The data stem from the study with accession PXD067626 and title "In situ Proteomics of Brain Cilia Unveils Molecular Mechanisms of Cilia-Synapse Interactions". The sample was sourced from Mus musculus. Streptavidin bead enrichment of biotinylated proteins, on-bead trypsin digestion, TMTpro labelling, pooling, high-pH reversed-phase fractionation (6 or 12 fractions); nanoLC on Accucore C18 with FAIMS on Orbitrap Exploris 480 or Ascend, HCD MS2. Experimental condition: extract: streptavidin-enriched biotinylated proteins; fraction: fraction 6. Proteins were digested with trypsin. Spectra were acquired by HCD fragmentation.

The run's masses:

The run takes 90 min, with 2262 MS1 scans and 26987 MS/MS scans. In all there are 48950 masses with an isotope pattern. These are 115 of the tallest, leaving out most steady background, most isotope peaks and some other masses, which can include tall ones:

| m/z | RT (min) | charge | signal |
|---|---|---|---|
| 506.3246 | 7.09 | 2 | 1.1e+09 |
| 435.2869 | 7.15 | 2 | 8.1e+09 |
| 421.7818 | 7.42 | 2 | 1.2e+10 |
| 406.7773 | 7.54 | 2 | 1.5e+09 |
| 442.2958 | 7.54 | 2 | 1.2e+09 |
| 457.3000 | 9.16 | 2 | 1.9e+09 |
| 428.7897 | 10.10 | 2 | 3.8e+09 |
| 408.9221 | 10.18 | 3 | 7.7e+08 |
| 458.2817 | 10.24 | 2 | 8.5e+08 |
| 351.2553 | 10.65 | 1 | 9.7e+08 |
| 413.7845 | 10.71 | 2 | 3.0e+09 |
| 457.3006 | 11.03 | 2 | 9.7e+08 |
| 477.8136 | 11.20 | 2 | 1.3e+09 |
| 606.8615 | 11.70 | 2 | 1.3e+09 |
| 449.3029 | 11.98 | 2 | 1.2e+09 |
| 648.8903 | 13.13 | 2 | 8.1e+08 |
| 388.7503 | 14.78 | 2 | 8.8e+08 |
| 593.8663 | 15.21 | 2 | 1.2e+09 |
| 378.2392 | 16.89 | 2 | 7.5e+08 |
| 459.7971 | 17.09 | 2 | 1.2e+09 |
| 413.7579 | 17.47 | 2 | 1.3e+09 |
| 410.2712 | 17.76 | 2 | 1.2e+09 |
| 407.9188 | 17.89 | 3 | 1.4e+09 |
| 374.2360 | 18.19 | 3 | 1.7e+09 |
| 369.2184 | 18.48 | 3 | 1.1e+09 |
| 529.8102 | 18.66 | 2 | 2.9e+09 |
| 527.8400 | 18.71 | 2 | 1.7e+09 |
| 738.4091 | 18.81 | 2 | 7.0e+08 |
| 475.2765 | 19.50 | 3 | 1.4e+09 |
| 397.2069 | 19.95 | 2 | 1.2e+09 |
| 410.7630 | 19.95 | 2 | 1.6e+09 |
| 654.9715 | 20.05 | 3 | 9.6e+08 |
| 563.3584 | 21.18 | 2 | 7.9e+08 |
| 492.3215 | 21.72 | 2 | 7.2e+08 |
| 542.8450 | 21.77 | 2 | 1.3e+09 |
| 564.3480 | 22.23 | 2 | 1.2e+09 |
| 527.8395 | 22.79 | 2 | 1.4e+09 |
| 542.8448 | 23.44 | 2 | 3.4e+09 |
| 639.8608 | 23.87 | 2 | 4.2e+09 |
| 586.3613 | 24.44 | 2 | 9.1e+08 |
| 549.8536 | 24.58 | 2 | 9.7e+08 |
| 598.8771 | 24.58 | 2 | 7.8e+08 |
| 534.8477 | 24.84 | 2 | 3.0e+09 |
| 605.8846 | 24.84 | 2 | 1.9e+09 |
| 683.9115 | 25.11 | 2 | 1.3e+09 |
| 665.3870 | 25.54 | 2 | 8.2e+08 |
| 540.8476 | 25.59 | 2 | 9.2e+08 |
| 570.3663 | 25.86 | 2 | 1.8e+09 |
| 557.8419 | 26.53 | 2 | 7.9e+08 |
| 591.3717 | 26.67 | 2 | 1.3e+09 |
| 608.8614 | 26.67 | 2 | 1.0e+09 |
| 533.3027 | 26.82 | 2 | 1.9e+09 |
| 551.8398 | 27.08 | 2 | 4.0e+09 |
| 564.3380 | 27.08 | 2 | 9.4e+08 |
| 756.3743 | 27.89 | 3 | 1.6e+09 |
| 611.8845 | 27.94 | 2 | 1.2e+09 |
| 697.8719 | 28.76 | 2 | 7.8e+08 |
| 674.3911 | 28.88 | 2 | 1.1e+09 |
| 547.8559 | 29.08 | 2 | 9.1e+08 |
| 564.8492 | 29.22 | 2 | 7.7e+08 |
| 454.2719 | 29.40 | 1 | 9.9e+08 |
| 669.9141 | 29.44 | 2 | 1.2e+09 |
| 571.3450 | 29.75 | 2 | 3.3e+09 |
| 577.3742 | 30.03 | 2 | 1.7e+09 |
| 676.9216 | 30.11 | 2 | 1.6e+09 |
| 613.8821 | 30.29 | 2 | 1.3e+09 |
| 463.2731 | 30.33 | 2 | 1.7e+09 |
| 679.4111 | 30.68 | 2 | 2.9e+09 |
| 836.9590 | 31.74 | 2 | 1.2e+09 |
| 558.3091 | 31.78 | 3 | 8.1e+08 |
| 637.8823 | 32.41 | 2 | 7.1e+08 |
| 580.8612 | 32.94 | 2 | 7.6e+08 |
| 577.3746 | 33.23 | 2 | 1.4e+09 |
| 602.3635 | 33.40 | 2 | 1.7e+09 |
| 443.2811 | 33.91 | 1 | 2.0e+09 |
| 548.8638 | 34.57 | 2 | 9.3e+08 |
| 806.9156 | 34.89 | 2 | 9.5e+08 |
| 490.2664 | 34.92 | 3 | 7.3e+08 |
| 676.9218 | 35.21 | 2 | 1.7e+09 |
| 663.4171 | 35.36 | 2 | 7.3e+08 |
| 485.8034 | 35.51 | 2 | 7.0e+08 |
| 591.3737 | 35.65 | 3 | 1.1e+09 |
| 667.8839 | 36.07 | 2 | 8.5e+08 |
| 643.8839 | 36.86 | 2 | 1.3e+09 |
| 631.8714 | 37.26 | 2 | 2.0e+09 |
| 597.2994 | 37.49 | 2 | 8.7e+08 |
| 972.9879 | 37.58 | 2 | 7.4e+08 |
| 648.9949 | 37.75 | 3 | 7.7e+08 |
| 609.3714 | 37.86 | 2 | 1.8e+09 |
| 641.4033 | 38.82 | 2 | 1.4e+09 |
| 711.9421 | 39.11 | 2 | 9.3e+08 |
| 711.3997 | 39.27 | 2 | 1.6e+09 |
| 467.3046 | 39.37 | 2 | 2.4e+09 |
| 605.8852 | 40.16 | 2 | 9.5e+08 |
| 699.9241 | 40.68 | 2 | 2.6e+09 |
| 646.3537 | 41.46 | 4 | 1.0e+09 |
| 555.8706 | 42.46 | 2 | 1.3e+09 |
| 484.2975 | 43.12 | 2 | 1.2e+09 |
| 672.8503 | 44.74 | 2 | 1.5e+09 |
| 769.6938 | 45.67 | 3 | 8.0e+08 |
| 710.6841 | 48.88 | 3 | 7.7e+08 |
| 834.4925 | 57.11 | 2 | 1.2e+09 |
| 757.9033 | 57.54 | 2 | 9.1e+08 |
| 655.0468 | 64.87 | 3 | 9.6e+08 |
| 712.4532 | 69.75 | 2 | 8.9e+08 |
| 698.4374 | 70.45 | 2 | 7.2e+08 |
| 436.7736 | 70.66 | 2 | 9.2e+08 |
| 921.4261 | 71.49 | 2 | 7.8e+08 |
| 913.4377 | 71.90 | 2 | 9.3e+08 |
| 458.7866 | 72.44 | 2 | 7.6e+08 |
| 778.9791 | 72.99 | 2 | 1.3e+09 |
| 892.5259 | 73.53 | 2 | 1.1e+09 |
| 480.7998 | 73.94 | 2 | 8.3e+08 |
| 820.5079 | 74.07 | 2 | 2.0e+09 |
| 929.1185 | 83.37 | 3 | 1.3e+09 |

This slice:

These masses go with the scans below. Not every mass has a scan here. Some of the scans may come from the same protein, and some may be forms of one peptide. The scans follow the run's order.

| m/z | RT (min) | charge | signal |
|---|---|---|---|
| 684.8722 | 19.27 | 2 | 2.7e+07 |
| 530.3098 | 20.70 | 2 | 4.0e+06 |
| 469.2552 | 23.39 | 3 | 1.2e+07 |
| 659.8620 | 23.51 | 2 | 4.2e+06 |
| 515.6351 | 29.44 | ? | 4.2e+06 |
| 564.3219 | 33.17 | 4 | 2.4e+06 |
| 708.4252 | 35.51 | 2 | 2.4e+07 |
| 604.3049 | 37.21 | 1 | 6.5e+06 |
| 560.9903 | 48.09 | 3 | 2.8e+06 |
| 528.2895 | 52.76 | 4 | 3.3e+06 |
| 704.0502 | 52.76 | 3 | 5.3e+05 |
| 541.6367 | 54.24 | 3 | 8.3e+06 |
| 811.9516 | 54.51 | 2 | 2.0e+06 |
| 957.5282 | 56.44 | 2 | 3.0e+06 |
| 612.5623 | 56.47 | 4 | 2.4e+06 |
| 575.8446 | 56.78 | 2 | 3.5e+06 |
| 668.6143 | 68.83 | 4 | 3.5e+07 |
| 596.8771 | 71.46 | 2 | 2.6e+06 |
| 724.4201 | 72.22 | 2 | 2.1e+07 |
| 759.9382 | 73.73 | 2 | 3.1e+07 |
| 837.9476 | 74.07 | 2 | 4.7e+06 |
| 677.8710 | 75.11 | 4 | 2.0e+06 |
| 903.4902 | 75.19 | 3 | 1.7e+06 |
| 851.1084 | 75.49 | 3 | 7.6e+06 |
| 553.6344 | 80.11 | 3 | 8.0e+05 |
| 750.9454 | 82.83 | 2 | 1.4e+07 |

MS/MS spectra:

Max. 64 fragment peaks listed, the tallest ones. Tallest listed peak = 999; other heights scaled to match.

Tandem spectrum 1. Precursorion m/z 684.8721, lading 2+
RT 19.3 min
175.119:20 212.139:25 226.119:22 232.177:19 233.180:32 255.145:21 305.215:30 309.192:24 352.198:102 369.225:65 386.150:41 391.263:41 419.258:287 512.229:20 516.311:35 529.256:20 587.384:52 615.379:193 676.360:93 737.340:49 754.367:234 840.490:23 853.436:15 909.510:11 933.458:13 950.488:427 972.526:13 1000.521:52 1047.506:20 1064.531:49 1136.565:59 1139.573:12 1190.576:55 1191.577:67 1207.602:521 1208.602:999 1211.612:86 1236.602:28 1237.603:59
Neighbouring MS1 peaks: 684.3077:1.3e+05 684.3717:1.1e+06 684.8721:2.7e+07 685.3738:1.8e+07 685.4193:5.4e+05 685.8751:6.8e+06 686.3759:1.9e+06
Possible sequences:
  [+304.2071]-NPVPQC[+57.0215]PPR	0.99
Protein: Ryanodine receptor 2 (Ryr2, E9Q401)
Fragment annotation: 175.119 y1; 226.119 int(PQ); 255.145 y2-NH3; 305.215 tag ion; 352.198 y3-NH3; 369.225 y3; 386.150 int(PQC[+57.0215]); 391.263 a1; 419.258 b1; 512.229 y4-NH3; 516.311 b2; 529.256 y4; 587.384 a3; 615.379 b3; 676.360 parent-NH3^2; 737.340 y6-NH3; 754.367 y6; 840.490 b5; 853.436 y7; 933.458 y8-NH3; 950.488 y8; 972.526 a6; 1000.521 b6

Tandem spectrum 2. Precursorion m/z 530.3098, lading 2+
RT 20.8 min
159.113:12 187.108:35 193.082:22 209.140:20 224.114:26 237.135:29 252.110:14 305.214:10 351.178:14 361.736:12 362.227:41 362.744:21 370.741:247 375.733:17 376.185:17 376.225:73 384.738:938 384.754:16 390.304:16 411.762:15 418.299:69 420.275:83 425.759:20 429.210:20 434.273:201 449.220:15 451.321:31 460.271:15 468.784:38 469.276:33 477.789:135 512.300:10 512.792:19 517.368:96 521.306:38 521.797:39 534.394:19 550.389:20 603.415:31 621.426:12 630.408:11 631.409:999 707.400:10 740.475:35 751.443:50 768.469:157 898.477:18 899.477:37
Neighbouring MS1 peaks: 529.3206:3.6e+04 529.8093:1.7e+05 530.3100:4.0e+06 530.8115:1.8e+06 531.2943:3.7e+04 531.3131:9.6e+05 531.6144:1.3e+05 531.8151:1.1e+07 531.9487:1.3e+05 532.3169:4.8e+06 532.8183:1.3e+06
Possible sequences:
  [+304.2071]-LVNHVSS	0.98
Protein: Ryanodine receptor 2 (Ryr2, E9Q401)
Fragment annotation: 159.113 int(VS-CO); 187.108 int(VS); 193.082 y2; 209.140 int(HV-CO); 224.114 int(NH-CO); 237.135 int(HV); 252.110 int(NH); 305.214 tag ion; 351.178 int(VNH); 375.733 b4-H2O^2; 376.225 b4-NH3^2; 384.738 b4^2; 390.304 a1; 418.299 b1; 425.759 b5-NH3^2; 429.210 y4; 434.273 b5^2; 468.784 b6-H2O^2; 469.276 b6-NH3^2; 477.789 b6^2; 517.368 b2; 521.306 parent-H2O^2; 521.797 parent-NH3^2; 603.415 a3; 631.409 b3; 740.475 a4; 751.443 b4-NH3; 768.469 b4

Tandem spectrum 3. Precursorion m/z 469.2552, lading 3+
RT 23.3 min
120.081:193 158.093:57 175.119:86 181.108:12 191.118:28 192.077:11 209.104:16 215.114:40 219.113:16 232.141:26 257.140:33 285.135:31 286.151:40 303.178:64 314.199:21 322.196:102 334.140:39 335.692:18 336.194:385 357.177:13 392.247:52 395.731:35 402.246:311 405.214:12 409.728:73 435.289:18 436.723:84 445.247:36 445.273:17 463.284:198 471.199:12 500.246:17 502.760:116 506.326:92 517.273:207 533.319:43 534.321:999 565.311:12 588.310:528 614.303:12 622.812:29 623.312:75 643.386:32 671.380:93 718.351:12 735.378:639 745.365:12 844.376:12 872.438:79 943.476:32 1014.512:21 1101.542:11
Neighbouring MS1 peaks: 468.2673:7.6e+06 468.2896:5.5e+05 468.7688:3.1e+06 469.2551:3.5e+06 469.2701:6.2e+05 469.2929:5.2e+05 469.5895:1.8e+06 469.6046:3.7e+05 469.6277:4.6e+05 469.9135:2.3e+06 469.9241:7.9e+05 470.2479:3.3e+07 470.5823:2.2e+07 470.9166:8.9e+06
Possible sequences:
  [+304.2071]-SAAHFADVAGR	0.99
Protein: Ryanodine receptor 2 (Ryr2, E9Q401)
Fragment annotation: 120.081 F immonium; 158.093 y1-NH3; 175.119 y1; 181.108 int(AH-CO); 191.118 int(FA-CO); 209.104 int(AH); 215.114 y2-NH3; 219.113 int(FA); 232.141 y2; 257.140 int(HF-CO); 285.135 int(HF); 286.151 y3-NH3; 303.178 y3; 334.140 int(FAD); 336.194 b4^2; 357.177 int(ADVA); 392.247 b1; 402.246 y4; 409.728 b5^2; 435.289 a2; 436.723 y8^2; 445.247 b6^2; 445.273 b2-H2O; 463.284 b2; 471.199 int(HFAD); 500.246 y5-NH3; 502.760 b7^2; 506.326 a3; 517.273 y5; 534.321 b3; 588.310 y6; 643.386 a4; 671.380 b4; 718.351 y7-NH3; 735.378 y7; 872.438 y8; 943.476 y9; 1014.512 y10

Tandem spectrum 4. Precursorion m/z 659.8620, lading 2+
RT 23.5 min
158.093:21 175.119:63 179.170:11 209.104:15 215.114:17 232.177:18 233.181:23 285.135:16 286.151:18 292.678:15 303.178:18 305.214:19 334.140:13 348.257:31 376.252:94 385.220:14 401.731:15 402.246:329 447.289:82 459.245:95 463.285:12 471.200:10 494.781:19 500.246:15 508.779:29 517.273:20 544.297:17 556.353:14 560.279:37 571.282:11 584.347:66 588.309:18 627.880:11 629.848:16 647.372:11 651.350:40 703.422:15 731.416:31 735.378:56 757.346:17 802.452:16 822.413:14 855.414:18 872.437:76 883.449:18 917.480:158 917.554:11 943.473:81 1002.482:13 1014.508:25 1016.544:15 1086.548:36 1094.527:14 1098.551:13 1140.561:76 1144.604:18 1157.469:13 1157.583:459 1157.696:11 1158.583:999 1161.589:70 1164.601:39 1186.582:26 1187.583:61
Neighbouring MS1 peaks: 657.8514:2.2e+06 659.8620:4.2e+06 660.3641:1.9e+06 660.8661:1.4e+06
Relative to scan 3, the neutral mass is about 87.03 Da lighter. Recurring here: scan 3's y1, y3, y4, y5, y6, y7, y8 and y9. Moved by the same mass, divided by the ion's charge: scan 3's b2 to 376.252 (b1 here), b3 to 447.289 (b2 here), b4 to 584.347 (b3 here), b6^2 to 401.731 (b5^2 here), b7^2 to 459.245 (b6^2 here).
Possible sequences:
  [+304.2071]-AAHFADVAGR	0.99
Protein: Ryanodine receptor 2 (Ryr2, E9Q401)
Fragment annotation: 158.093 y1-NH3; 175.119 y1; 209.104 int(AH); 215.114 y2-NH3; 285.135 int(HF); 286.151 y3-NH3; 303.178 y3; 305.214 tag ion; 334.140 int(FAD); 348.257 a1; 376.252 b1; 385.220 y4-NH3; 401.731 b5^2; 402.246 y4; 447.289 b2; 459.245 b6^2; 471.200 int(HFAD); 500.246 y5-NH3; 508.779 b7^2; 517.273 y5; 544.297 b8^2; 556.353 a3; 571.282 y6-NH3; 584.347 b3; 588.309 y6; 651.350 parent-NH3^2; 703.422 a4; 731.416 b4; 735.378 y7; 802.452 b5; 855.414 y8-NH3; 872.437 y8; 917.480 b6; 943.473 y9; 1016.544 b7; 1144.604 b9

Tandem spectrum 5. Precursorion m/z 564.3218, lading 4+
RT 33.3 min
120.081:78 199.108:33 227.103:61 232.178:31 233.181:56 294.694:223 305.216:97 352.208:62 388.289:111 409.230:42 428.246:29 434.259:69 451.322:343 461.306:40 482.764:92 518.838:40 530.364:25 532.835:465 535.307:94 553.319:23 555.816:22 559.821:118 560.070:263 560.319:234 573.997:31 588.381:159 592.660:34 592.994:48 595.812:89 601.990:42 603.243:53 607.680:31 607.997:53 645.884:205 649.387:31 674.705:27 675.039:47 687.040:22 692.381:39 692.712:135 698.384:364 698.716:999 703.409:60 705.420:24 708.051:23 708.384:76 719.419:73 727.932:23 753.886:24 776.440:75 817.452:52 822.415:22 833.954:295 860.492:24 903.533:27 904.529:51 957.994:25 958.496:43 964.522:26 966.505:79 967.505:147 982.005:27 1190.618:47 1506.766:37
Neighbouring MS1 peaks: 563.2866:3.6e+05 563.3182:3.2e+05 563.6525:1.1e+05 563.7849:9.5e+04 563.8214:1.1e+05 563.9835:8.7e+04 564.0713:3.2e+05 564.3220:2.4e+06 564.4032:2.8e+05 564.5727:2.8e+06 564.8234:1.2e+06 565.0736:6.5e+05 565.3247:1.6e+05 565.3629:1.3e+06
Possible sequences:
  [+304.2071]-ETPK[+304.2071]PEFNN[+0.9840]HK[+304.2071]	0.99
Protein: Ryanodine receptor 2 (Ryr2, E9Q401)
Fragment annotation: 120.081 F immonium; 199.108 int(TP); 227.103 int(PE); 294.694 y2^2; 305.216 tag ion; 352.208 y3^2; 409.230 y4^2; 434.259 b1; 451.322 y1; 482.764 y5^2; 530.364 int(PK[+304.2071]); 532.835 b4^2; 535.307 b2; 559.821 parent-H2O^4; 560.070 parent-NH3^4; 560.319 parent-NH3^4 M+1; 573.997 y9^3; 588.381 y2; 595.812 y7^2; 601.990 b10^3; 603.243 int(PEFNN[+0.9840]); 607.680 y10^3; 645.884 b6^2; 703.409 y3; 719.419 b7^2; 776.440 b8^2; 817.452 y4; 833.954 b9^2; 860.492 y9^2; 903.533 int(PK[+304.2071]PEF); 964.522 y5; 1190.618 y7

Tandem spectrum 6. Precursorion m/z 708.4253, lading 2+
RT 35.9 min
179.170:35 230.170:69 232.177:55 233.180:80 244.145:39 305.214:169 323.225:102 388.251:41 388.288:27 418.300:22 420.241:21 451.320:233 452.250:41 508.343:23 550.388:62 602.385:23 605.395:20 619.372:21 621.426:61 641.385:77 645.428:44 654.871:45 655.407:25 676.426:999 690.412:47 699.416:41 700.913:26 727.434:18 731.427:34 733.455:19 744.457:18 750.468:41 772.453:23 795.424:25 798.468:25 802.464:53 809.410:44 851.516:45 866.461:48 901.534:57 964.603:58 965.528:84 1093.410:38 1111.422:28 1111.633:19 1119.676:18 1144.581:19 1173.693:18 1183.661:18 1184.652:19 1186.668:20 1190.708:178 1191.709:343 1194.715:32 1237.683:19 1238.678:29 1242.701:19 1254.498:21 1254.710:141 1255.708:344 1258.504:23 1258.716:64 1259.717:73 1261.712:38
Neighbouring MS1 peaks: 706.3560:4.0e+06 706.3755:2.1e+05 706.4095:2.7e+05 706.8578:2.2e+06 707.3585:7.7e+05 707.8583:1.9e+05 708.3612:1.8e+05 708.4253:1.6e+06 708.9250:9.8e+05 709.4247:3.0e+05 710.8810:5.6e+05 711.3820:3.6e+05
Possible sequences:
  [+304.2071]-M[+15.9949]LTEAVK[+304.2071]	0.99
Protein: Ryanodine receptor 2 (Ryr2, E9Q401)
Fragment annotation: 305.214 tag ion; 451.320 y1; 452.250 b1; 550.388 y2; 602.385 b3-CH4SO; 621.426 y3; 676.426 parent-CH4SO^2; 699.416 parent-H2O^2; 731.427 b4-CH4SO; 750.468 y4; 795.424 b4; 802.464 b5-CH4SO; 851.516 y5; 866.461 b5; 901.534 b6-CH4SO; 964.603 y6; 965.528 b6

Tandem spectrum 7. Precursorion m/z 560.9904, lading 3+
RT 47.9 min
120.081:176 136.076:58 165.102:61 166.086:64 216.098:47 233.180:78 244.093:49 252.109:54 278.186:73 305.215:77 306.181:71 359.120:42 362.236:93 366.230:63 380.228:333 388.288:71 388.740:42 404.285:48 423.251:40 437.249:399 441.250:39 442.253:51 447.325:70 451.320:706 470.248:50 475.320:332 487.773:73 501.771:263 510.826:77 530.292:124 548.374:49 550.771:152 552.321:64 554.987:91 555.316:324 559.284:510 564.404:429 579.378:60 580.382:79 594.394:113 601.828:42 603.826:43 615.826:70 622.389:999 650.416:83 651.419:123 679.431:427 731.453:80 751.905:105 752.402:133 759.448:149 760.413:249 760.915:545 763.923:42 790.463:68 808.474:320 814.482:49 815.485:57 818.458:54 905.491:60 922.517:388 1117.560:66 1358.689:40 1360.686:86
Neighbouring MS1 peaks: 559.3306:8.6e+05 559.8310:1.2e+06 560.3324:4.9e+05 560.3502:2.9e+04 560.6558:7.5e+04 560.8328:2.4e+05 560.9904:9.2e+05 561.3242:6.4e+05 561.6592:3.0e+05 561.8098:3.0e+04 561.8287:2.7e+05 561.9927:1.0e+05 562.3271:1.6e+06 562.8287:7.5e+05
Possible sequences:
  [+304.2071]-GIFHNEDLK[+304.2071]	0.99
Protein: Ryanodine receptor 2 (Ryr2, E9Q401)
Fragment annotation: 120.081 F immonium; 216.098 int(NE-CO); 244.093 int(NE); 252.109 int(HN); 305.215 tag ion; 359.120 int(NED); 362.236 b1; 380.228 b4^2; 437.249 b5^2; 447.325 a2; 451.320 y1; 475.320 b2; 501.771 b6^2; 530.292 y6^2; 550.771 b7-NH3^2; 554.987 parent-H2O^3; 555.316 parent-NH3^3; 559.284 b7^2; 564.404 y2; 594.394 a3; 603.826 y7^2; 615.826 b8^2; 622.389 b3; 679.431 y3; 731.453 a4; 759.448 b4; 790.463 y4-H2O; 808.474 y4; 905.491 y5-NH3; 922.517 y5; 1117.560 b7

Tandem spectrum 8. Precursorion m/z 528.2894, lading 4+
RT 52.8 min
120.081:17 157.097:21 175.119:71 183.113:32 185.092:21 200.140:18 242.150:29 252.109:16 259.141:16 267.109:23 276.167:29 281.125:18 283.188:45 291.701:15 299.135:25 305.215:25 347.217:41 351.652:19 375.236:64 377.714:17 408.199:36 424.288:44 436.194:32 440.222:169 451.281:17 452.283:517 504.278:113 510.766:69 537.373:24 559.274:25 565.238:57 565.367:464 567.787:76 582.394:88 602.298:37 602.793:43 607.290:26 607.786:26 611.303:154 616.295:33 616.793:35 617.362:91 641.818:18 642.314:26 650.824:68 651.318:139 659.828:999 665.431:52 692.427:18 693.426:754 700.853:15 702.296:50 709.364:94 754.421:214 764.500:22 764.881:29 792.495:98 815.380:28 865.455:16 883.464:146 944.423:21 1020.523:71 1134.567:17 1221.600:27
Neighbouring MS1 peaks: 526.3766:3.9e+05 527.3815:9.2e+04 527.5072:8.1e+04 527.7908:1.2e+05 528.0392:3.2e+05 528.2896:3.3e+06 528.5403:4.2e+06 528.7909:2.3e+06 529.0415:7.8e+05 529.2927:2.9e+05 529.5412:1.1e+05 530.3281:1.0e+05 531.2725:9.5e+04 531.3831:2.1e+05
Possible sequences:
  [+304.2071]-FLQVPSNHEHIEVTR	0.99
Protein: Ryanodine receptor 2 (Ryr2, E9Q401)
Fragment annotation: 120.081 F immonium; 157.097 int(PS-CO); 175.119 y1; 185.092 int(PS); 242.150 int(LQ); 252.109 int(NH); 259.141 y2-NH3; 267.109 int(HE); 276.167 y2; 281.125 int(PSN-H2O); 299.135 int(PSN); 305.215 tag ion; 375.236 y3; 377.714 y6^2; 424.288 a1; 436.194 int(PSNH); 440.222 y11^3; 452.283 b1; 504.278 y4; 510.766 y8^2; 537.373 a2; 559.274 y9-NH3^2; 565.238 int(PSNHE); 565.367 b2; 567.787 y9^2; 602.298 y10-H2O^2; 602.793 y10-NH3^2; 611.303 y10^2; 617.362 y5; 650.824 y11-H2O^2; 651.318 y11-NH3^2; 659.828 y11^2; 665.431 a3; 693.426 b3; 700.853 y12-NH3^2; 702.296 int(PSNHEH); 709.364 y12^2; 754.421 y6; 764.500 a4; 764.881 y13-NH3^2; 792.495 b4; 865.455 y7-H2O; 883.464 y7; 1020.523 y8; 1134.567 y9; 1221.600 y10

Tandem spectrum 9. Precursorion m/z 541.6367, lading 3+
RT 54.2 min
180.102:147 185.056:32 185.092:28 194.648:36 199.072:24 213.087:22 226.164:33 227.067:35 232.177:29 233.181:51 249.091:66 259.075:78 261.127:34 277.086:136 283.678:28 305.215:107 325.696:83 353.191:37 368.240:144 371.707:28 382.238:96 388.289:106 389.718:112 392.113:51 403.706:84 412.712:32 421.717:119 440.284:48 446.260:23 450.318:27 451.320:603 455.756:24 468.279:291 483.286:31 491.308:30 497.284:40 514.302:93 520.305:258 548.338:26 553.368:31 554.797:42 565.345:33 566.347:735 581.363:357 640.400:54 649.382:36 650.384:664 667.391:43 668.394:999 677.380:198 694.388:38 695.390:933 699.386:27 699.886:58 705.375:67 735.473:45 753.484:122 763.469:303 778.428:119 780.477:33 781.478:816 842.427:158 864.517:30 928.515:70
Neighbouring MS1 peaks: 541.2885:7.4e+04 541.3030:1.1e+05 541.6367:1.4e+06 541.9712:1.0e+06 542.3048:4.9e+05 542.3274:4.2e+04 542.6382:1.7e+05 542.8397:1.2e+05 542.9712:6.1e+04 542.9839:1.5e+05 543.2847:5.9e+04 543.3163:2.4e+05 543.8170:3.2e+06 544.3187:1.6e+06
Possible sequences:
  [+304.2071]-YLSLM[+15.9949]EDK[+304.2071]	0.99
Protein: Ryanodine receptor 2 (Ryr2, E9Q401)
Fragment annotation: 226.164 y1^2; 249.091 int(M[+15.9949]E-CO); 259.075 int(M[+15.9949]E-H2O); 261.127 int(LM[+15.9949]); 277.086 int(M[+15.9949]E); 283.678 y2^2; 305.215 tag ion; 389.718 y4-CH4SO^2; 392.113 int(M[+15.9949]ED); 412.712 y4-H2O^2; 421.717 y4^2; 440.284 a1; 451.320 y1; 468.279 b1; 520.305 parent-CH4SO^3; 548.338 y2-H2O; 553.368 a2; 566.347 y2; 581.363 b2; 640.400 a3; 650.384 b3-H2O; 668.394 b3; 677.380 y3-H2O; 695.390 y3; 753.484 a4; 763.469 b4-H2O; 778.428 y4-CH4SO; 781.478 b4; 842.427 y4; 864.517 b5-CH4SO; 928.515 b5

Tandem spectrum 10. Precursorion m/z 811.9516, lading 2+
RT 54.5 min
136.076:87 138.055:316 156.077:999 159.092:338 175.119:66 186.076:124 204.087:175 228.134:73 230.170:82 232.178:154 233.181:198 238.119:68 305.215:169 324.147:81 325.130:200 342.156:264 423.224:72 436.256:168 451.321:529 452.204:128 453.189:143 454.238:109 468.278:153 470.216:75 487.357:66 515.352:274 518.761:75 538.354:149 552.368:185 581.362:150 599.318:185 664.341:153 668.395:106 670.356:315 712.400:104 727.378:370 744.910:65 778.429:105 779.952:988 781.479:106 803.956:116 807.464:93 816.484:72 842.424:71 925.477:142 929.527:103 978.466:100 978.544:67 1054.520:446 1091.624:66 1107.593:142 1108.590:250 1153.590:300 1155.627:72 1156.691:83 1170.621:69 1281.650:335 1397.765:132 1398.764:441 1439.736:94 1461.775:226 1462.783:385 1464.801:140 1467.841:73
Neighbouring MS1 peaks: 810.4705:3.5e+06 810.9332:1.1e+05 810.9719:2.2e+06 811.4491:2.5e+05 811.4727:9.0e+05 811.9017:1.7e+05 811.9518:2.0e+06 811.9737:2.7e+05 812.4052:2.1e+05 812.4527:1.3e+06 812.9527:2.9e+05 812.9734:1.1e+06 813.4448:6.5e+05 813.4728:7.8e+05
The same neutral mass as scan 9, at another charge and at about the same time. Shared peaks include that scan's b1, b2, b3, b4, y1 and y4.
Possible sequences:
  [+304.2071]-YLSLM[+15.9949]EDK[+304.2071]	0.90
Protein: Ryanodine receptor 2 (Ryr2, E9Q401)
Fragment annotation: 136.076 Y immonium; 305.215 tag ion; 451.321 y1; 468.278 b1; 581.362 b2; 668.395 b3; 778.429 y4-CH4SO; 779.952 parent-CH4SO^2; 781.479 b4; 842.424 y4; 978.544 y6-CH4SO; 1091.624 y7-CH4SO; 1108.590 b7-CH4SO; 1155.627 y7

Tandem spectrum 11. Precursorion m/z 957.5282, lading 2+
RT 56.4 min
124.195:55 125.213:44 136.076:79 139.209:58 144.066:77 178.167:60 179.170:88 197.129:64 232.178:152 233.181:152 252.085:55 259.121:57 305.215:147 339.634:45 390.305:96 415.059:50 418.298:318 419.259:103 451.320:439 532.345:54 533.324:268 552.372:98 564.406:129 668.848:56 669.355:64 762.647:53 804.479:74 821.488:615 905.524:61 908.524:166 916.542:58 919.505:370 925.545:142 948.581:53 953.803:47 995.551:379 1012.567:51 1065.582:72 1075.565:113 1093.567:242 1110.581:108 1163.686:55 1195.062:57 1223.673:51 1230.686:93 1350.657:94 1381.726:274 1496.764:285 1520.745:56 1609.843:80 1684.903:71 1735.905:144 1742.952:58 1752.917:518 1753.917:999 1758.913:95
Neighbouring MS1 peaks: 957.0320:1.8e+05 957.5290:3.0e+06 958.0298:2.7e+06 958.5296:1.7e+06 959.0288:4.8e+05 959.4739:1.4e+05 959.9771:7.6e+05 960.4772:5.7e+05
Possible sequences:
  [+304.2071]-IDGTIDSSPC[+57.0215]LK[+304.2071]	0.99
Protein: Ryanodine receptor 2 (Ryr2, E9Q401)
Fragment annotation: 305.215 tag ion; 390.305 a1; 418.298 b1; 451.320 y1; 533.324 b2; 564.406 y2; 804.479 b5; 821.488 y4; 908.524 y5; 919.505 b6; 995.551 y6; 1065.582 a8; 1075.565 b8-H2O; 1093.567 b8; 1110.581 y7; 1223.673 y8; 1350.657 b10; 1381.726 y10; 1496.764 y11

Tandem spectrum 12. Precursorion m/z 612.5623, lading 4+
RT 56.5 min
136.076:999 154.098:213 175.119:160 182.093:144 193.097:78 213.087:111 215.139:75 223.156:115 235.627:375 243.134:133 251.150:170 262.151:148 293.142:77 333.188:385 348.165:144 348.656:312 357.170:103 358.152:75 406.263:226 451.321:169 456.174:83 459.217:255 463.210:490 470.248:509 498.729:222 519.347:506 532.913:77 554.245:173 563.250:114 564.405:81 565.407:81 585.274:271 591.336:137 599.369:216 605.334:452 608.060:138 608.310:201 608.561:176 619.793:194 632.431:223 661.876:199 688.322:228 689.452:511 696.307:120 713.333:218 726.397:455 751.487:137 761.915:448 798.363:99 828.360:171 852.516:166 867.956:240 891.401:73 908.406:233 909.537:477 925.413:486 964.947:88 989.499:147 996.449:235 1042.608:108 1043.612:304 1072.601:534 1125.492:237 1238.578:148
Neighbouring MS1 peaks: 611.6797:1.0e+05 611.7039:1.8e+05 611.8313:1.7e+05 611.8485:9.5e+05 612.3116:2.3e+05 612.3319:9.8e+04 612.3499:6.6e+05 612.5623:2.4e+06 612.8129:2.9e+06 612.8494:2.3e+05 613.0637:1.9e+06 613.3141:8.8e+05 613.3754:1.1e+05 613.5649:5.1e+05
Possible sequences:
  [+304.2071]-TLLGYGYHLEAPDQDHASR	0.99
Protein: Ryanodine receptor 2 (Ryr2, E9Q401)
Fragment annotation: 136.076 Y immonium; 175.119 y1; 213.087 int(PD); 215.139 int(LE-CO); 223.156 int(HL-CO); 235.627 y4^2; 243.134 int(LE); 251.150 int(HL); 262.151 y2; 293.142 y5^2; 333.188 y3; 348.165 y6-H2O^2; 348.656 y6-NH3^2; 357.170 y6^2; 358.152 int(GYH); 406.263 b1; 456.174 int(PDQD); 459.217 y12^3; 463.210 y8^2; 470.248 y4; 498.729 y9^2; 519.347 b2; 554.245 y10-H2O^2; 563.250 y10^2; 585.274 y5; 605.334 b8^2; 608.060 parent-H2O^4; 608.310 parent-NH3^4; 608.561 parent-NH3^4 M+1; 619.793 y11^2; 632.431 b3; 661.876 b9^2; 688.322 y12^2; 689.452 b4; 696.307 y6-NH3; 713.333 y6; 726.397 b10^2; 761.915 b11^2; 798.363 y14^2; 828.360 y7; 852.516 b5; 867.956 b13^2; 908.406 y16^2; 909.537 b6; 925.413 y8; 964.947 y17^2; 989.499 b15^2; 996.449 y9; 1072.601 b7; 1125.492 y10; 1238.578 y11

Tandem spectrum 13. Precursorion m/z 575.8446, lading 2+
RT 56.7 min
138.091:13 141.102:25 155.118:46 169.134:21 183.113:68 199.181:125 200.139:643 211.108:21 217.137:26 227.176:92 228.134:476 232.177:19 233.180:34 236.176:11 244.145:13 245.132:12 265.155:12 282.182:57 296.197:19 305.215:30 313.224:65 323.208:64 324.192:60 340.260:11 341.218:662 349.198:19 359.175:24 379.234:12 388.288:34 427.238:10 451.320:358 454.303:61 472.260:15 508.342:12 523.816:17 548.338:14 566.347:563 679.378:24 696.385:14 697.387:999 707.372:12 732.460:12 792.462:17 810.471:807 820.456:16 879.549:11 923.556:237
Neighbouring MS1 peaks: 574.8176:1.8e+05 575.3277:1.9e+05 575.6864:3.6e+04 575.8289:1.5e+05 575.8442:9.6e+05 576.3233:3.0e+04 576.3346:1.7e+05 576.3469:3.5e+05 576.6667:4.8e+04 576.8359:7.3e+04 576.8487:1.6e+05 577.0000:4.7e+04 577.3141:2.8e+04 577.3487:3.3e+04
Possible sequences:
  NLLLMDK[+304.2071]	0.99
Protein: Ryanodine receptor 2 (Ryr2, E9Q401)
Fragment annotation: 199.181 int(LL-CO); 200.139 a2; 211.108 b2-NH3; 217.137 int(LM-CO); 227.176 int(LL); 228.134 b2; 245.132 int(LM); 305.215 tag ion; 313.224 a3; 323.208 b3-H2O; 324.192 b3-NH3; 340.260 int(LLL); 341.218 b3; 451.320 y1; 454.303 b4; 548.338 y2-H2O; 566.347 y2; 679.378 y3-H2O; 697.387 y3; 792.462 y4-H2O; 810.471 y4; 923.556 y5

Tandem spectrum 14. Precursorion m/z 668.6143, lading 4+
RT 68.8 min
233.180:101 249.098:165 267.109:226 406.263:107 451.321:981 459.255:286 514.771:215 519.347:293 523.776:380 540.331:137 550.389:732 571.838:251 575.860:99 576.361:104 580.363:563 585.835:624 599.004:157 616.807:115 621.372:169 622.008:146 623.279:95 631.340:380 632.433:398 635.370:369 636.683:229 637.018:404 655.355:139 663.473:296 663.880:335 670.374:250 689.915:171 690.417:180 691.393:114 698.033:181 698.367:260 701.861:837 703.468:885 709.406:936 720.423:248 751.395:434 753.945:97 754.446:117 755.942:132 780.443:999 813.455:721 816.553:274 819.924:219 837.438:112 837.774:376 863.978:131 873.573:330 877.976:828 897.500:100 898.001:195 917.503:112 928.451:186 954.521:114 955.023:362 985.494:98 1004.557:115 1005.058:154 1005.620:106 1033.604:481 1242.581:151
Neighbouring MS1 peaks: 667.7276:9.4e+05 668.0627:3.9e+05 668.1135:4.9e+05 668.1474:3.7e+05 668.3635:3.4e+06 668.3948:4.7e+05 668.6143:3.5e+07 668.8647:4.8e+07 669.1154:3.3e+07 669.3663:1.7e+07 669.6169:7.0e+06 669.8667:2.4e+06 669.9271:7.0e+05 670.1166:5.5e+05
Possible sequences:
  [+304.2071]-TLLALGC[+57.0215]HVGIADEHAEEK[+304.2071]	0.99
Protein: Ryanodine receptor 2 (Ryr2, E9Q401)
Fragment annotation: 249.098 int(EH-H2O); 267.109 int(EH); 406.263 b1; 451.321 y1; 459.255 y5^2; 514.771 y6-H2O^2; 519.347 b2; 523.776 y6^2; 580.363 y2; 585.835 b8^2; 616.807 y8^2; 631.340 b15^3; 632.433 b3; 635.370 b9^2; 663.880 b10^2; 691.393 y3-H2O; 698.033 b17^3; 698.367 b17^3 M+1; 701.861 y10^2; 703.468 b4; 709.406 y3; 720.423 b11^2; 751.395 y11^2; 755.942 b12^2; 780.443 y4; 813.455 b13^2; 816.553 b5; 819.924 y12^2; 873.573 b6; 877.976 b14^2; 917.503 y5; 928.451 y14^2; 1033.604 b7

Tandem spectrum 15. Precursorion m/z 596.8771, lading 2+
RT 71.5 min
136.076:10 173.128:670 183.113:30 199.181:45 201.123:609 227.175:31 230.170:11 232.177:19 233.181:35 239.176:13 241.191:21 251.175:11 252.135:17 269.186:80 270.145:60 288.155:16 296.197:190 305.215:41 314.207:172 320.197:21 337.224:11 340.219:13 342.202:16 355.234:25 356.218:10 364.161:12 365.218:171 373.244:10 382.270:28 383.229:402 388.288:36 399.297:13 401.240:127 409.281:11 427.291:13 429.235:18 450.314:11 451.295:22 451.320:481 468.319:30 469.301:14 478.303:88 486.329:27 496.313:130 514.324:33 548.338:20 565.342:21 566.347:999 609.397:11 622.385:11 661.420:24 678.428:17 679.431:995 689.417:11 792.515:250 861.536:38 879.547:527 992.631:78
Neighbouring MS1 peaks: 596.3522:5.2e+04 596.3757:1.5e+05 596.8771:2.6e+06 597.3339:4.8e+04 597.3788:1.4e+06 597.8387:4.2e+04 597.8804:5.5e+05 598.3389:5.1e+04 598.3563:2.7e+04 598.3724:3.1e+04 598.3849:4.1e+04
Possible sequences:
  SIISLLDK[+304.2071]	0.99
Protein: Ryanodine receptor 2 (Ryr2, E9Q401) (or a close relative)
Fragment annotation: 173.128 a2; 183.113 b2-H2O; 199.181 int(II-CO); 201.123 b2; 227.175 int(II); 296.197 b3-H2O; 305.215 tag ion; 314.207 b3; 342.202 int(LLD); 373.244 a4; 383.229 b4-H2O; 401.240 b4; 427.291 int(IISL); 429.235 int(SLLD); 451.320 y1; 486.329 a5; 496.313 b5-H2O; 514.324 b5; 548.338 y2-H2O; 566.347 y2; 609.397 b6-H2O; 661.420 y3-H2O; 679.431 y3; 792.515 y4; 861.536 y5-H2O; 879.547 y5; 992.631 y6

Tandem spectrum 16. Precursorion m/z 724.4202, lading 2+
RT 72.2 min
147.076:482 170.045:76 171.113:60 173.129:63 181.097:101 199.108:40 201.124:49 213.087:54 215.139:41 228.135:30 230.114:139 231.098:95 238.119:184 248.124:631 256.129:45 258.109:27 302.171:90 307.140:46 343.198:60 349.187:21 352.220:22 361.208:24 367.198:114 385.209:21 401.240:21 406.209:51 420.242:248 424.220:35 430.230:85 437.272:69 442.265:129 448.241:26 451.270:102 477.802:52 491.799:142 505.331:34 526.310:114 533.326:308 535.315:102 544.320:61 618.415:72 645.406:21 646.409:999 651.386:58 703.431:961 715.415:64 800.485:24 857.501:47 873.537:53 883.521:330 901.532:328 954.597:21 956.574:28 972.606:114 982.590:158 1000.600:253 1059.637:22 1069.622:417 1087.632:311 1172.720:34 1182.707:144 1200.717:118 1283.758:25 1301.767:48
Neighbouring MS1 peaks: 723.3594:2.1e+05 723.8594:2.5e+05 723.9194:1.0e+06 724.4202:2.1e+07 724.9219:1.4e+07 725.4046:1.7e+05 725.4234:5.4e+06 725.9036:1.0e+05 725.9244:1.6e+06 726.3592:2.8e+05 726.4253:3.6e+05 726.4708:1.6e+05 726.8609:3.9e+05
Possible sequences:
  [+304.2071]-DLLGPTVSLTQ	0.99
Protein: Ryanodine receptor 2 (Ryr2, E9Q401)
Fragment annotation: 147.076 y1; 171.113 int(LG); 173.129 int(TV-CO); 181.097 int(PT-H2O); 199.108 int(PT); 201.124 int(TV); 215.139 int(LT); 230.114 y2-H2O; 231.098 y2-NH3; 238.119 int(GPT-H2O); 248.124 y2; 256.129 int(GPT); 302.171 int(SLT); 343.198 y3-H2O; 361.208 y3; 385.209 int(PTVS); 401.240 int(TVSL); 420.242 b1; 430.230 y4-H2O; 448.241 y4; 505.331 a2; 533.326 b2; 618.415 a3; 646.409 b3; 703.431 b4; 715.415 parent-H2O^2; 800.485 b5; 873.537 a6; 883.521 b6-H2O; 901.532 b6; 972.606 a7; 982.590 b7-H2O; 1000.600 b7; 1059.637 a8; 1069.622 b8-H2O; 1087.632 b8; 1172.720 a9; 1182.707 b9-H2O; 1200.717 b9; 1283.758 b10-H2O; 1301.767 b10

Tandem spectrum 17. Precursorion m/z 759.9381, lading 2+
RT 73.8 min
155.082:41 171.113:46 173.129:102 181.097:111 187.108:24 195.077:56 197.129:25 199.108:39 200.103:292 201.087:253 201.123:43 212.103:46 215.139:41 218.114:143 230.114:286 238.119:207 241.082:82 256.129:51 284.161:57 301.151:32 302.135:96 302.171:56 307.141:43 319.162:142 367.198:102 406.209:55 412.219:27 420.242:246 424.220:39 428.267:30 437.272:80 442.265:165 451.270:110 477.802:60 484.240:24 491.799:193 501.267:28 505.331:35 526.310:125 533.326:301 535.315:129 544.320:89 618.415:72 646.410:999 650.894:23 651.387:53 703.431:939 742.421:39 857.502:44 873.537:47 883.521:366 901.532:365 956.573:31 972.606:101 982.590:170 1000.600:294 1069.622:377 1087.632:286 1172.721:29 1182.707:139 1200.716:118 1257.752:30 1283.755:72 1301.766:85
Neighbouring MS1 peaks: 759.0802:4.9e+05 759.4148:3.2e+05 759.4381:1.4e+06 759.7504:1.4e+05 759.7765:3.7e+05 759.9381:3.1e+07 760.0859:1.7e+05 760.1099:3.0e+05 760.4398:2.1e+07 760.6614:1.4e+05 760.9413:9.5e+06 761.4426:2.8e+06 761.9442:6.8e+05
Compared with scan 16, this peptide measures about 71.04 Da heavier. Recurring here: that scan's b2, b3, b4, b6, b7, b8, b9 and b10. Shifted by that mass: scan 16's y1 to 218.114 (y2 here), y2 to 319.162 (y3 here).
Possible sequences:
  [+304.2071]-DLLGPTVSLTQA	0.99
Protein: Ryanodine receptor 2 (Ryr2, E9Q401)
Fragment annotation: 155.082 int(GP); 171.113 int(LG); 173.129 int(TV-CO); 181.097 int(PT-H2O); 187.108 int(VS); 197.129 int(LT-H2O); 199.108 int(PT); 200.103 y2-H2O; 201.087 y2-NH3; 201.123 int(TV); 212.103 int(TQ-H2O); 215.139 int(LT); 218.114 y2; 230.114 int(TQ); 238.119 int(GPT-H2O); 256.129 int(GPT); 284.161 int(SLT-H2O); 301.151 y3-H2O; 302.135 y3-NH3; 302.171 int(SLT); 319.162 y3; 420.242 b1; 501.267 y5-H2O; 505.331 a2; 533.326 b2; 618.415 a3; 646.410 b3; 703.431 b4; 873.537 a6; 883.521 b6-H2O; 901.532 b6; 972.606 a7; 982.590 b7-H2O; 1000.600 b7; 1069.622 b8-H2O; 1087.632 b8; 1172.721 a9; 1182.707 b9-H2O; 1200.716 b9; 1283.755 b10-H2O; 1301.766 b10

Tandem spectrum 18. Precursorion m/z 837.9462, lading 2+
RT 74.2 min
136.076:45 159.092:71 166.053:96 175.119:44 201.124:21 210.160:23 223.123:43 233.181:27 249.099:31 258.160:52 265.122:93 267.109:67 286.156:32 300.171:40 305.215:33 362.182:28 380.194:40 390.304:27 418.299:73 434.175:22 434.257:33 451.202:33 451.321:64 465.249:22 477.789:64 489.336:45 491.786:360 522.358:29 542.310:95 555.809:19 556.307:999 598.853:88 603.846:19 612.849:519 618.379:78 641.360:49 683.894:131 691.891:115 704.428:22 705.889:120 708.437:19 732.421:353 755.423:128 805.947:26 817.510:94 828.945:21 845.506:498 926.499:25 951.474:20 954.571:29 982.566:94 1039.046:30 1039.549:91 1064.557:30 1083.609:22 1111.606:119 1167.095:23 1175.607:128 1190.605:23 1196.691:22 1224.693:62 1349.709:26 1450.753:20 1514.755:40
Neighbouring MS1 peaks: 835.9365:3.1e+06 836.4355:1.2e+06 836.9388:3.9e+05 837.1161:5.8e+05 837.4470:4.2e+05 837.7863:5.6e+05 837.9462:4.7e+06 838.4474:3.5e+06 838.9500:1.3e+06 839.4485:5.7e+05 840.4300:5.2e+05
Possible sequences:
  [+304.2071]-LAENIHELWVM[+15.9949]	0.99
Protein: Ryanodine receptor 2 (Ryr2, E9Q401)
Fragment annotation: 159.092 W immonium; 166.053 y1; 201.124 y2-CH4SO; 249.099 int(HE-H2O); 258.160 int(WV-CO); 265.122 y2; 267.109 int(HE); 286.156 int(WV); 300.171 int(LW); 305.215 tag ion; 362.182 int(IHE-H2O); 380.194 int(IHE); 390.304 a1; 418.299 b1; 451.202 y3; 489.336 b2; 491.786 b6^2; 556.307 b7^2; 603.846 b8-H2O^2; 612.849 b8^2; 618.379 b3; 704.428 a4; 705.889 b9^2; 732.421 b4; 755.423 b10^2; 805.947 parent-CH4SO^2; 817.510 a5; 828.945 parent-H2O^2; 845.506 b5; 954.571 a6; 982.566 b6; 1083.609 a7; 1111.606 b7; 1196.691 a8; 1224.693 b8

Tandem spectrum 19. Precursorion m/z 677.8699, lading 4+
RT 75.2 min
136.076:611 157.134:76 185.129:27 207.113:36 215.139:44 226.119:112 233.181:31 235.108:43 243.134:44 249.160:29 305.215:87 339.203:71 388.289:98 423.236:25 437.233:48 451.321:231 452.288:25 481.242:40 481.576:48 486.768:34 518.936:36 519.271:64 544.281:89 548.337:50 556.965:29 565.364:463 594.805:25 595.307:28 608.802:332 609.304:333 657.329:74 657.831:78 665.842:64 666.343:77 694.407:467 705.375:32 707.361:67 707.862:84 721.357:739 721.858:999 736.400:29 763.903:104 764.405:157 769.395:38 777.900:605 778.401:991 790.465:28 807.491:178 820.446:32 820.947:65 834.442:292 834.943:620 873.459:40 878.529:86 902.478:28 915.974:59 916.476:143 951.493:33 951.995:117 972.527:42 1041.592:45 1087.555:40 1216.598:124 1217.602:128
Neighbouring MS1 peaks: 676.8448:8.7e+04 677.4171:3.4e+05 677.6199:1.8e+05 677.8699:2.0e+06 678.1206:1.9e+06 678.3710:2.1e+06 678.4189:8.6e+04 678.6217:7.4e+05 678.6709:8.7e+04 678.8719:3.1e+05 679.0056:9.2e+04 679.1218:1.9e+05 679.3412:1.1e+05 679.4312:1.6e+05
Possible sequences:
  [+304.2071]-ALC[+57.0215]SHVDEPQLLYAIENK[+304.2071]	0.99
Protein: Ryanodine receptor 2 (Ryr2, E9Q401)
Fragment annotation: 136.076 Y immonium; 157.134 int(AI-CO); 185.129 int(AI); 207.113 int(YA-CO); 215.139 int(IE-CO); 226.119 int(PQ); 235.108 int(YA); 243.134 int(IE); 305.215 tag ion; 339.203 int(PQL); 437.233 b5^2; 451.321 y1; 452.288 int(PQLL); 486.768 b6^2; 544.281 b7^2; 548.337 y2-NH3; 565.364 y2; 608.802 b8^2; 609.304 b8^2 M+1; 657.329 b9^2; 657.831 b9^2 M+1; 694.407 y3; 721.357 b10^2; 721.858 b10^2 M+1; 736.400 b4; 777.900 b11^2; 778.401 b11^2 M+1; 790.465 y4-NH3; 807.491 y4; 834.442 b12^2; 873.459 b5; 878.529 y5; 915.974 b13^2; 951.493 b14^2; 972.527 b6; 1041.592 y6; 1087.555 b7; 1216.598 b8; 1217.602 b8 M+1

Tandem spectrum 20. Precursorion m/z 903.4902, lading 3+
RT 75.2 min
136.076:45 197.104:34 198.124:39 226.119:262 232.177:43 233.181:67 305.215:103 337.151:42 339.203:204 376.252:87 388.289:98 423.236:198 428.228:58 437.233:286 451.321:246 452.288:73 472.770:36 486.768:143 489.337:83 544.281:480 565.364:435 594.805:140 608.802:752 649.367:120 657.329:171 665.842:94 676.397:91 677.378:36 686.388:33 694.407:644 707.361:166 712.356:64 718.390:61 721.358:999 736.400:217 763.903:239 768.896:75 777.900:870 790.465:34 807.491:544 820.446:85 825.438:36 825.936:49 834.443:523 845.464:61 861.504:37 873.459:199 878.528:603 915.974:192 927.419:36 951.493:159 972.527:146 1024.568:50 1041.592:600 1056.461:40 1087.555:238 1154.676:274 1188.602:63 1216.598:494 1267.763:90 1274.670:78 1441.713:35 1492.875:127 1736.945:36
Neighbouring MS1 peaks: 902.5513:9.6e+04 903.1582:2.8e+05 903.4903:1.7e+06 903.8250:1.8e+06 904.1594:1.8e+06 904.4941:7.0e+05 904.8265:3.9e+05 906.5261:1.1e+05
The same neutral mass as scan 19, in a different charge state and at about the same time. The peaks in common include scan 19's b13^2, b14^2, y1, y2, y3, y4, y5 and y6.
Possible sequences:
  [+304.2071]-ALC[+57.0215]SHVDEPQLLYAIENK[+304.2071]	0.99
Protein: Ryanodine receptor 2 (Ryr2, E9Q401)
Fragment annotation: 136.076 Y immonium; 198.124 int(PQ-CO); 226.119 int(PQ); 305.215 tag ion; 339.203 int(PQL); 376.252 b1; 428.228 b5-H2O^2; 437.233 b5^2; 451.321 y1; 452.288 int(PQLL); 486.768 b6^2; 489.337 b2; 544.281 b7^2; 565.364 y2; 608.802 b8^2; 649.367 b3; 657.329 b9^2; 676.397 y3-H2O; 677.378 y3-NH3; 686.388 int(PQLLYA); 694.407 y3; 712.356 b10-H2O^2; 718.390 b4-H2O; 721.358 b10^2; 736.400 b4; 768.896 b11-H2O^2; 777.900 b11^2; 790.465 y4-NH3; 807.491 y4; 825.438 b12-H2O^2; 825.936 b12-NH3^2; 834.443 b12^2; 845.464 a5; 861.504 y5-NH3; 873.459 b5; 878.528 y5; 915.974 b13^2; 951.493 b14^2; 972.527 b6; 1024.568 y6-NH3; 1041.592 y6; 1087.555 b7; 1154.676 y7; 1188.602 a8; 1216.598 b8; 1267.763 y8; 1441.713 b10; 1492.875 y10; 1736.945 y12

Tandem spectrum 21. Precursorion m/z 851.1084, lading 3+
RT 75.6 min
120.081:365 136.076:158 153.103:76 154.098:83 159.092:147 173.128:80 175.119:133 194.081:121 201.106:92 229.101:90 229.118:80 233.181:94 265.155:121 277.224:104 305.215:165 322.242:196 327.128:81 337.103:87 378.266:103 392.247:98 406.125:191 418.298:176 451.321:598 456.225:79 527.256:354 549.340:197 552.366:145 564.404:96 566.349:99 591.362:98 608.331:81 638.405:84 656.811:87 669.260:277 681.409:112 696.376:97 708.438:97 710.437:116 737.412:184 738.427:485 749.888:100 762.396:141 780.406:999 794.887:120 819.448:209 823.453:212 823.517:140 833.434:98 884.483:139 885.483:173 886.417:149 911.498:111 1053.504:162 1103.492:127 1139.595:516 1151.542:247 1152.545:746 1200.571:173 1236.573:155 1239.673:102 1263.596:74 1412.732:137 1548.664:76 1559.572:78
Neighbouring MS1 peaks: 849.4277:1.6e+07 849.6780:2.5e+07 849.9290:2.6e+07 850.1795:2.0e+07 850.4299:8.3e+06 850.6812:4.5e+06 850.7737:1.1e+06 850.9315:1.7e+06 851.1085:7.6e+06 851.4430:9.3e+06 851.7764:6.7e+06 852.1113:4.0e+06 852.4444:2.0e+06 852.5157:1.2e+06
Possible sequences:
  [+304.2071]-LMM[+15.9949]NNEFIVPMTEETK[+304.2071]	0.98
Protein: Ryanodine receptor 2 (Ryr2, E9Q401)
Fragment annotation: 120.081 F immonium; 305.215 tag ion; 418.298 b1; 451.321 y1; 549.340 b2; 552.366 y2; 681.409 y3; 696.376 b3; 911.498 y5; 1053.504 b6; 1139.595 y7; 1200.571 b7; 1412.732 b9

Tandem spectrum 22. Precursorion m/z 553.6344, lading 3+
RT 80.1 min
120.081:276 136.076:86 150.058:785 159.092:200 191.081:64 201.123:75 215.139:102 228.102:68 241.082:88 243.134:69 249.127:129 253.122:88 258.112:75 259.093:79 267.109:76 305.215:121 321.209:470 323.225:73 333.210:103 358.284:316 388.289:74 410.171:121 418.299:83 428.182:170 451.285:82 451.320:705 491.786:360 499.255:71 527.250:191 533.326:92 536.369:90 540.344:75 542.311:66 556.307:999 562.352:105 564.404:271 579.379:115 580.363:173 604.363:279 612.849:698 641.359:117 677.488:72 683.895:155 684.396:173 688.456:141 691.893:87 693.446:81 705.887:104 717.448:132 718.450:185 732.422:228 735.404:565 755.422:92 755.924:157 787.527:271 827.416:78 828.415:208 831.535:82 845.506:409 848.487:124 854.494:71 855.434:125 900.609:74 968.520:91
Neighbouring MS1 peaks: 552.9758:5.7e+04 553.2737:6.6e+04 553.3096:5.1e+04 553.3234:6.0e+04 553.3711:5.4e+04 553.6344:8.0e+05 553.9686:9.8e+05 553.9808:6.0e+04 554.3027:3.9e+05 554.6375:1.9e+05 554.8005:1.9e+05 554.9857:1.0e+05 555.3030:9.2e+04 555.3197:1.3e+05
Compared with scan 18, the neutral mass is about 16.00 Da lighter. Shared peaks include scan 18's b1, b4, b5, b6^2, b7^2, b8^2, b9^2 and b10^2. Shifted by that mass: scan 18's y1 to 150.058, y2 to 249.127.
Possible sequences:
  [+304.2071]-LAENIHELWVM	0.99
Protein: Ryanodine receptor 2 (Ryr2, E9Q401)
Fragment annotation: 150.058 y1; 159.092 W immonium; 249.127 y2; 305.215 tag ion; 418.299 b1; 491.786 b6^2; 556.307 b7^2; 612.849 b8^2; 705.887 b9^2; 732.422 b4; 755.422 b10^2; 755.924 b10^2 M+1; 845.506 b5

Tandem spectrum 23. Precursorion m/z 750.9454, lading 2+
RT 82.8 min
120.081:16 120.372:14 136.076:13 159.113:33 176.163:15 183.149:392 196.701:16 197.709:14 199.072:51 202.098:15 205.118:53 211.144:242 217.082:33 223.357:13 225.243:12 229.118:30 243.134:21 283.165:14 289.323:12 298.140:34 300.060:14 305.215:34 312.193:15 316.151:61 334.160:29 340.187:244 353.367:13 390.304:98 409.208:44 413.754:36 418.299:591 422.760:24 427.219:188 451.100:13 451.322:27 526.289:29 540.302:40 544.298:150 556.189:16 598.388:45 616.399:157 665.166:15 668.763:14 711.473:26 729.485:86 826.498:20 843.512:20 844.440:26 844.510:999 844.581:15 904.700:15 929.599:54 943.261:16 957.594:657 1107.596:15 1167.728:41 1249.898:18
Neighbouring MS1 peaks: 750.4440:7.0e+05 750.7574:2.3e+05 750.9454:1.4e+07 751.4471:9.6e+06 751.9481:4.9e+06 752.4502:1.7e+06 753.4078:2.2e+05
Possible sequences:
  [+304.2071]-LPTIDLPIESV	0.99
Protein: Ryanodine receptor 2 (Ryr2, E9Q401)
Fragment annotation: 183.149 int(LP-CO); 199.072 int(ES-H2O); 205.118 y2; 211.144 int(LP); 217.082 int(ES); 229.118 int(ID); 243.134 int(IE); 305.215 tag ion; 312.193 int(PTI); 316.151 y3-H2O; 334.160 y3; 340.187 int(PIE); 390.304 a1; 418.299 b1; 427.219 int(PTID); 526.289 y5-H2O; 540.302 int(PTIDL); 544.298 y5; 598.388 b3-H2O; 616.399 b3; 711.473 b4-H2O; 729.485 b4; 826.498 b5-H2O; 844.510 b5; 929.599 a6; 957.594 b6; 1167.728 b8

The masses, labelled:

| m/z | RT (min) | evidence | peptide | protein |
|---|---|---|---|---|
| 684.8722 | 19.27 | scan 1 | [+304.2071]-NPVPQC[+57.0215]PPR | Ryr2 |
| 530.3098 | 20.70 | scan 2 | [+304.2071]-LVNHVSS | Ryr2 |
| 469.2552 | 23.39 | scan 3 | [+304.2071]-SAAHFADVAGR | Ryr2 |
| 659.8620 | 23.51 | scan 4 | [+304.2071]-AAHFADVAGR | Ryr2 |
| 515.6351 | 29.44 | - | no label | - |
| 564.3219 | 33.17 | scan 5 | [+304.2071]-ETPK[+304.2071]PEFNN[+0.9840]HK[+304.2071] | Ryr2 |
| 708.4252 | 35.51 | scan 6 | [+304.2071]-M[+15.9949]LTEAVK[+304.2071] | Ryr2 |
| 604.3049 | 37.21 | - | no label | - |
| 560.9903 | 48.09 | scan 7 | [+304.2071]-GIFHNEDLK[+304.2071] | Ryr2 |
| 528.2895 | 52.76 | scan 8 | [+304.2071]-FLQVPSNHEHIEVTR | Ryr2 |
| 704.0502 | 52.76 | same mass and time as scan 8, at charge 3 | [+304.2071]-FLQVPSNHEHIEVTR | Ryr2 |
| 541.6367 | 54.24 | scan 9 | [+304.2071]-YLSLM[+15.9949]EDK[+304.2071] | Ryr2 |
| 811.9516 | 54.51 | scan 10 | [+304.2071]-YLSLM[+15.9949]EDK[+304.2071] | Ryr2 |
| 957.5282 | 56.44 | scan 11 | [+304.2071]-IDGTIDSSPC[+57.0215]LK[+304.2071] | Ryr2 |
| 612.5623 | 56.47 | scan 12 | [+304.2071]-TLLGYGYHLEAPDQDHASR | Ryr2 |
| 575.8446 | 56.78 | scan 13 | NLLLMDK[+304.2071] | Ryr2 |
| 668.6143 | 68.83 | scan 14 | [+304.2071]-TLLALGC[+57.0215]HVGIADEHAEEK[+304.2071] | Ryr2 |
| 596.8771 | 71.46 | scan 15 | SIISLLDK[+304.2071] | Ryr2 (or a close relative) |
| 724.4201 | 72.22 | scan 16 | [+304.2071]-DLLGPTVSLTQ | Ryr2 |
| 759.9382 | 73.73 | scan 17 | [+304.2071]-DLLGPTVSLTQA | Ryr2 |
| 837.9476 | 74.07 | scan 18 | [+304.2071]-LAENIHELWVM[+15.9949] | Ryr2 |
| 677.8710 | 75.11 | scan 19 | [+304.2071]-ALC[+57.0215]SHVDEPQLLYAIENK[+304.2071] | Ryr2 |
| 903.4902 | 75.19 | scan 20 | [+304.2071]-ALC[+57.0215]SHVDEPQLLYAIENK[+304.2071] | Ryr2 |
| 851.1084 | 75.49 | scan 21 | [+304.2071]-LMM[+15.9949]NNEFIVPMTEETK[+304.2071] | Ryr2 |
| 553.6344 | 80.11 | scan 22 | [+304.2071]-LAENIHELWVM | Ryr2 |
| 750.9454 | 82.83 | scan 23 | [+304.2071]-LPTIDLPIESV | Ryr2 |

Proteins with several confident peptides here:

- Scans 1, 2, 3, 4, 5, 6, 7, 8, 9, 10, 11, 12, 13, 14, 15, 16, 17, 18, 19, 20, 21, 22 and 23: 20 peptides of Ryanodine receptor 2 (Ryr2, E9Q401). These scans cover residues 305-319, 442-452, 510-520, 596-603, 648-654, 849-860, 885-895, 942-960, 1056-1074, 1258-1284, 1364-1374, 1578-1586, 1676-1693, 1720-1735, 1795-1801 and 1833-1841 of its 4966 residues. 1 of the peptides could also come from a close relative.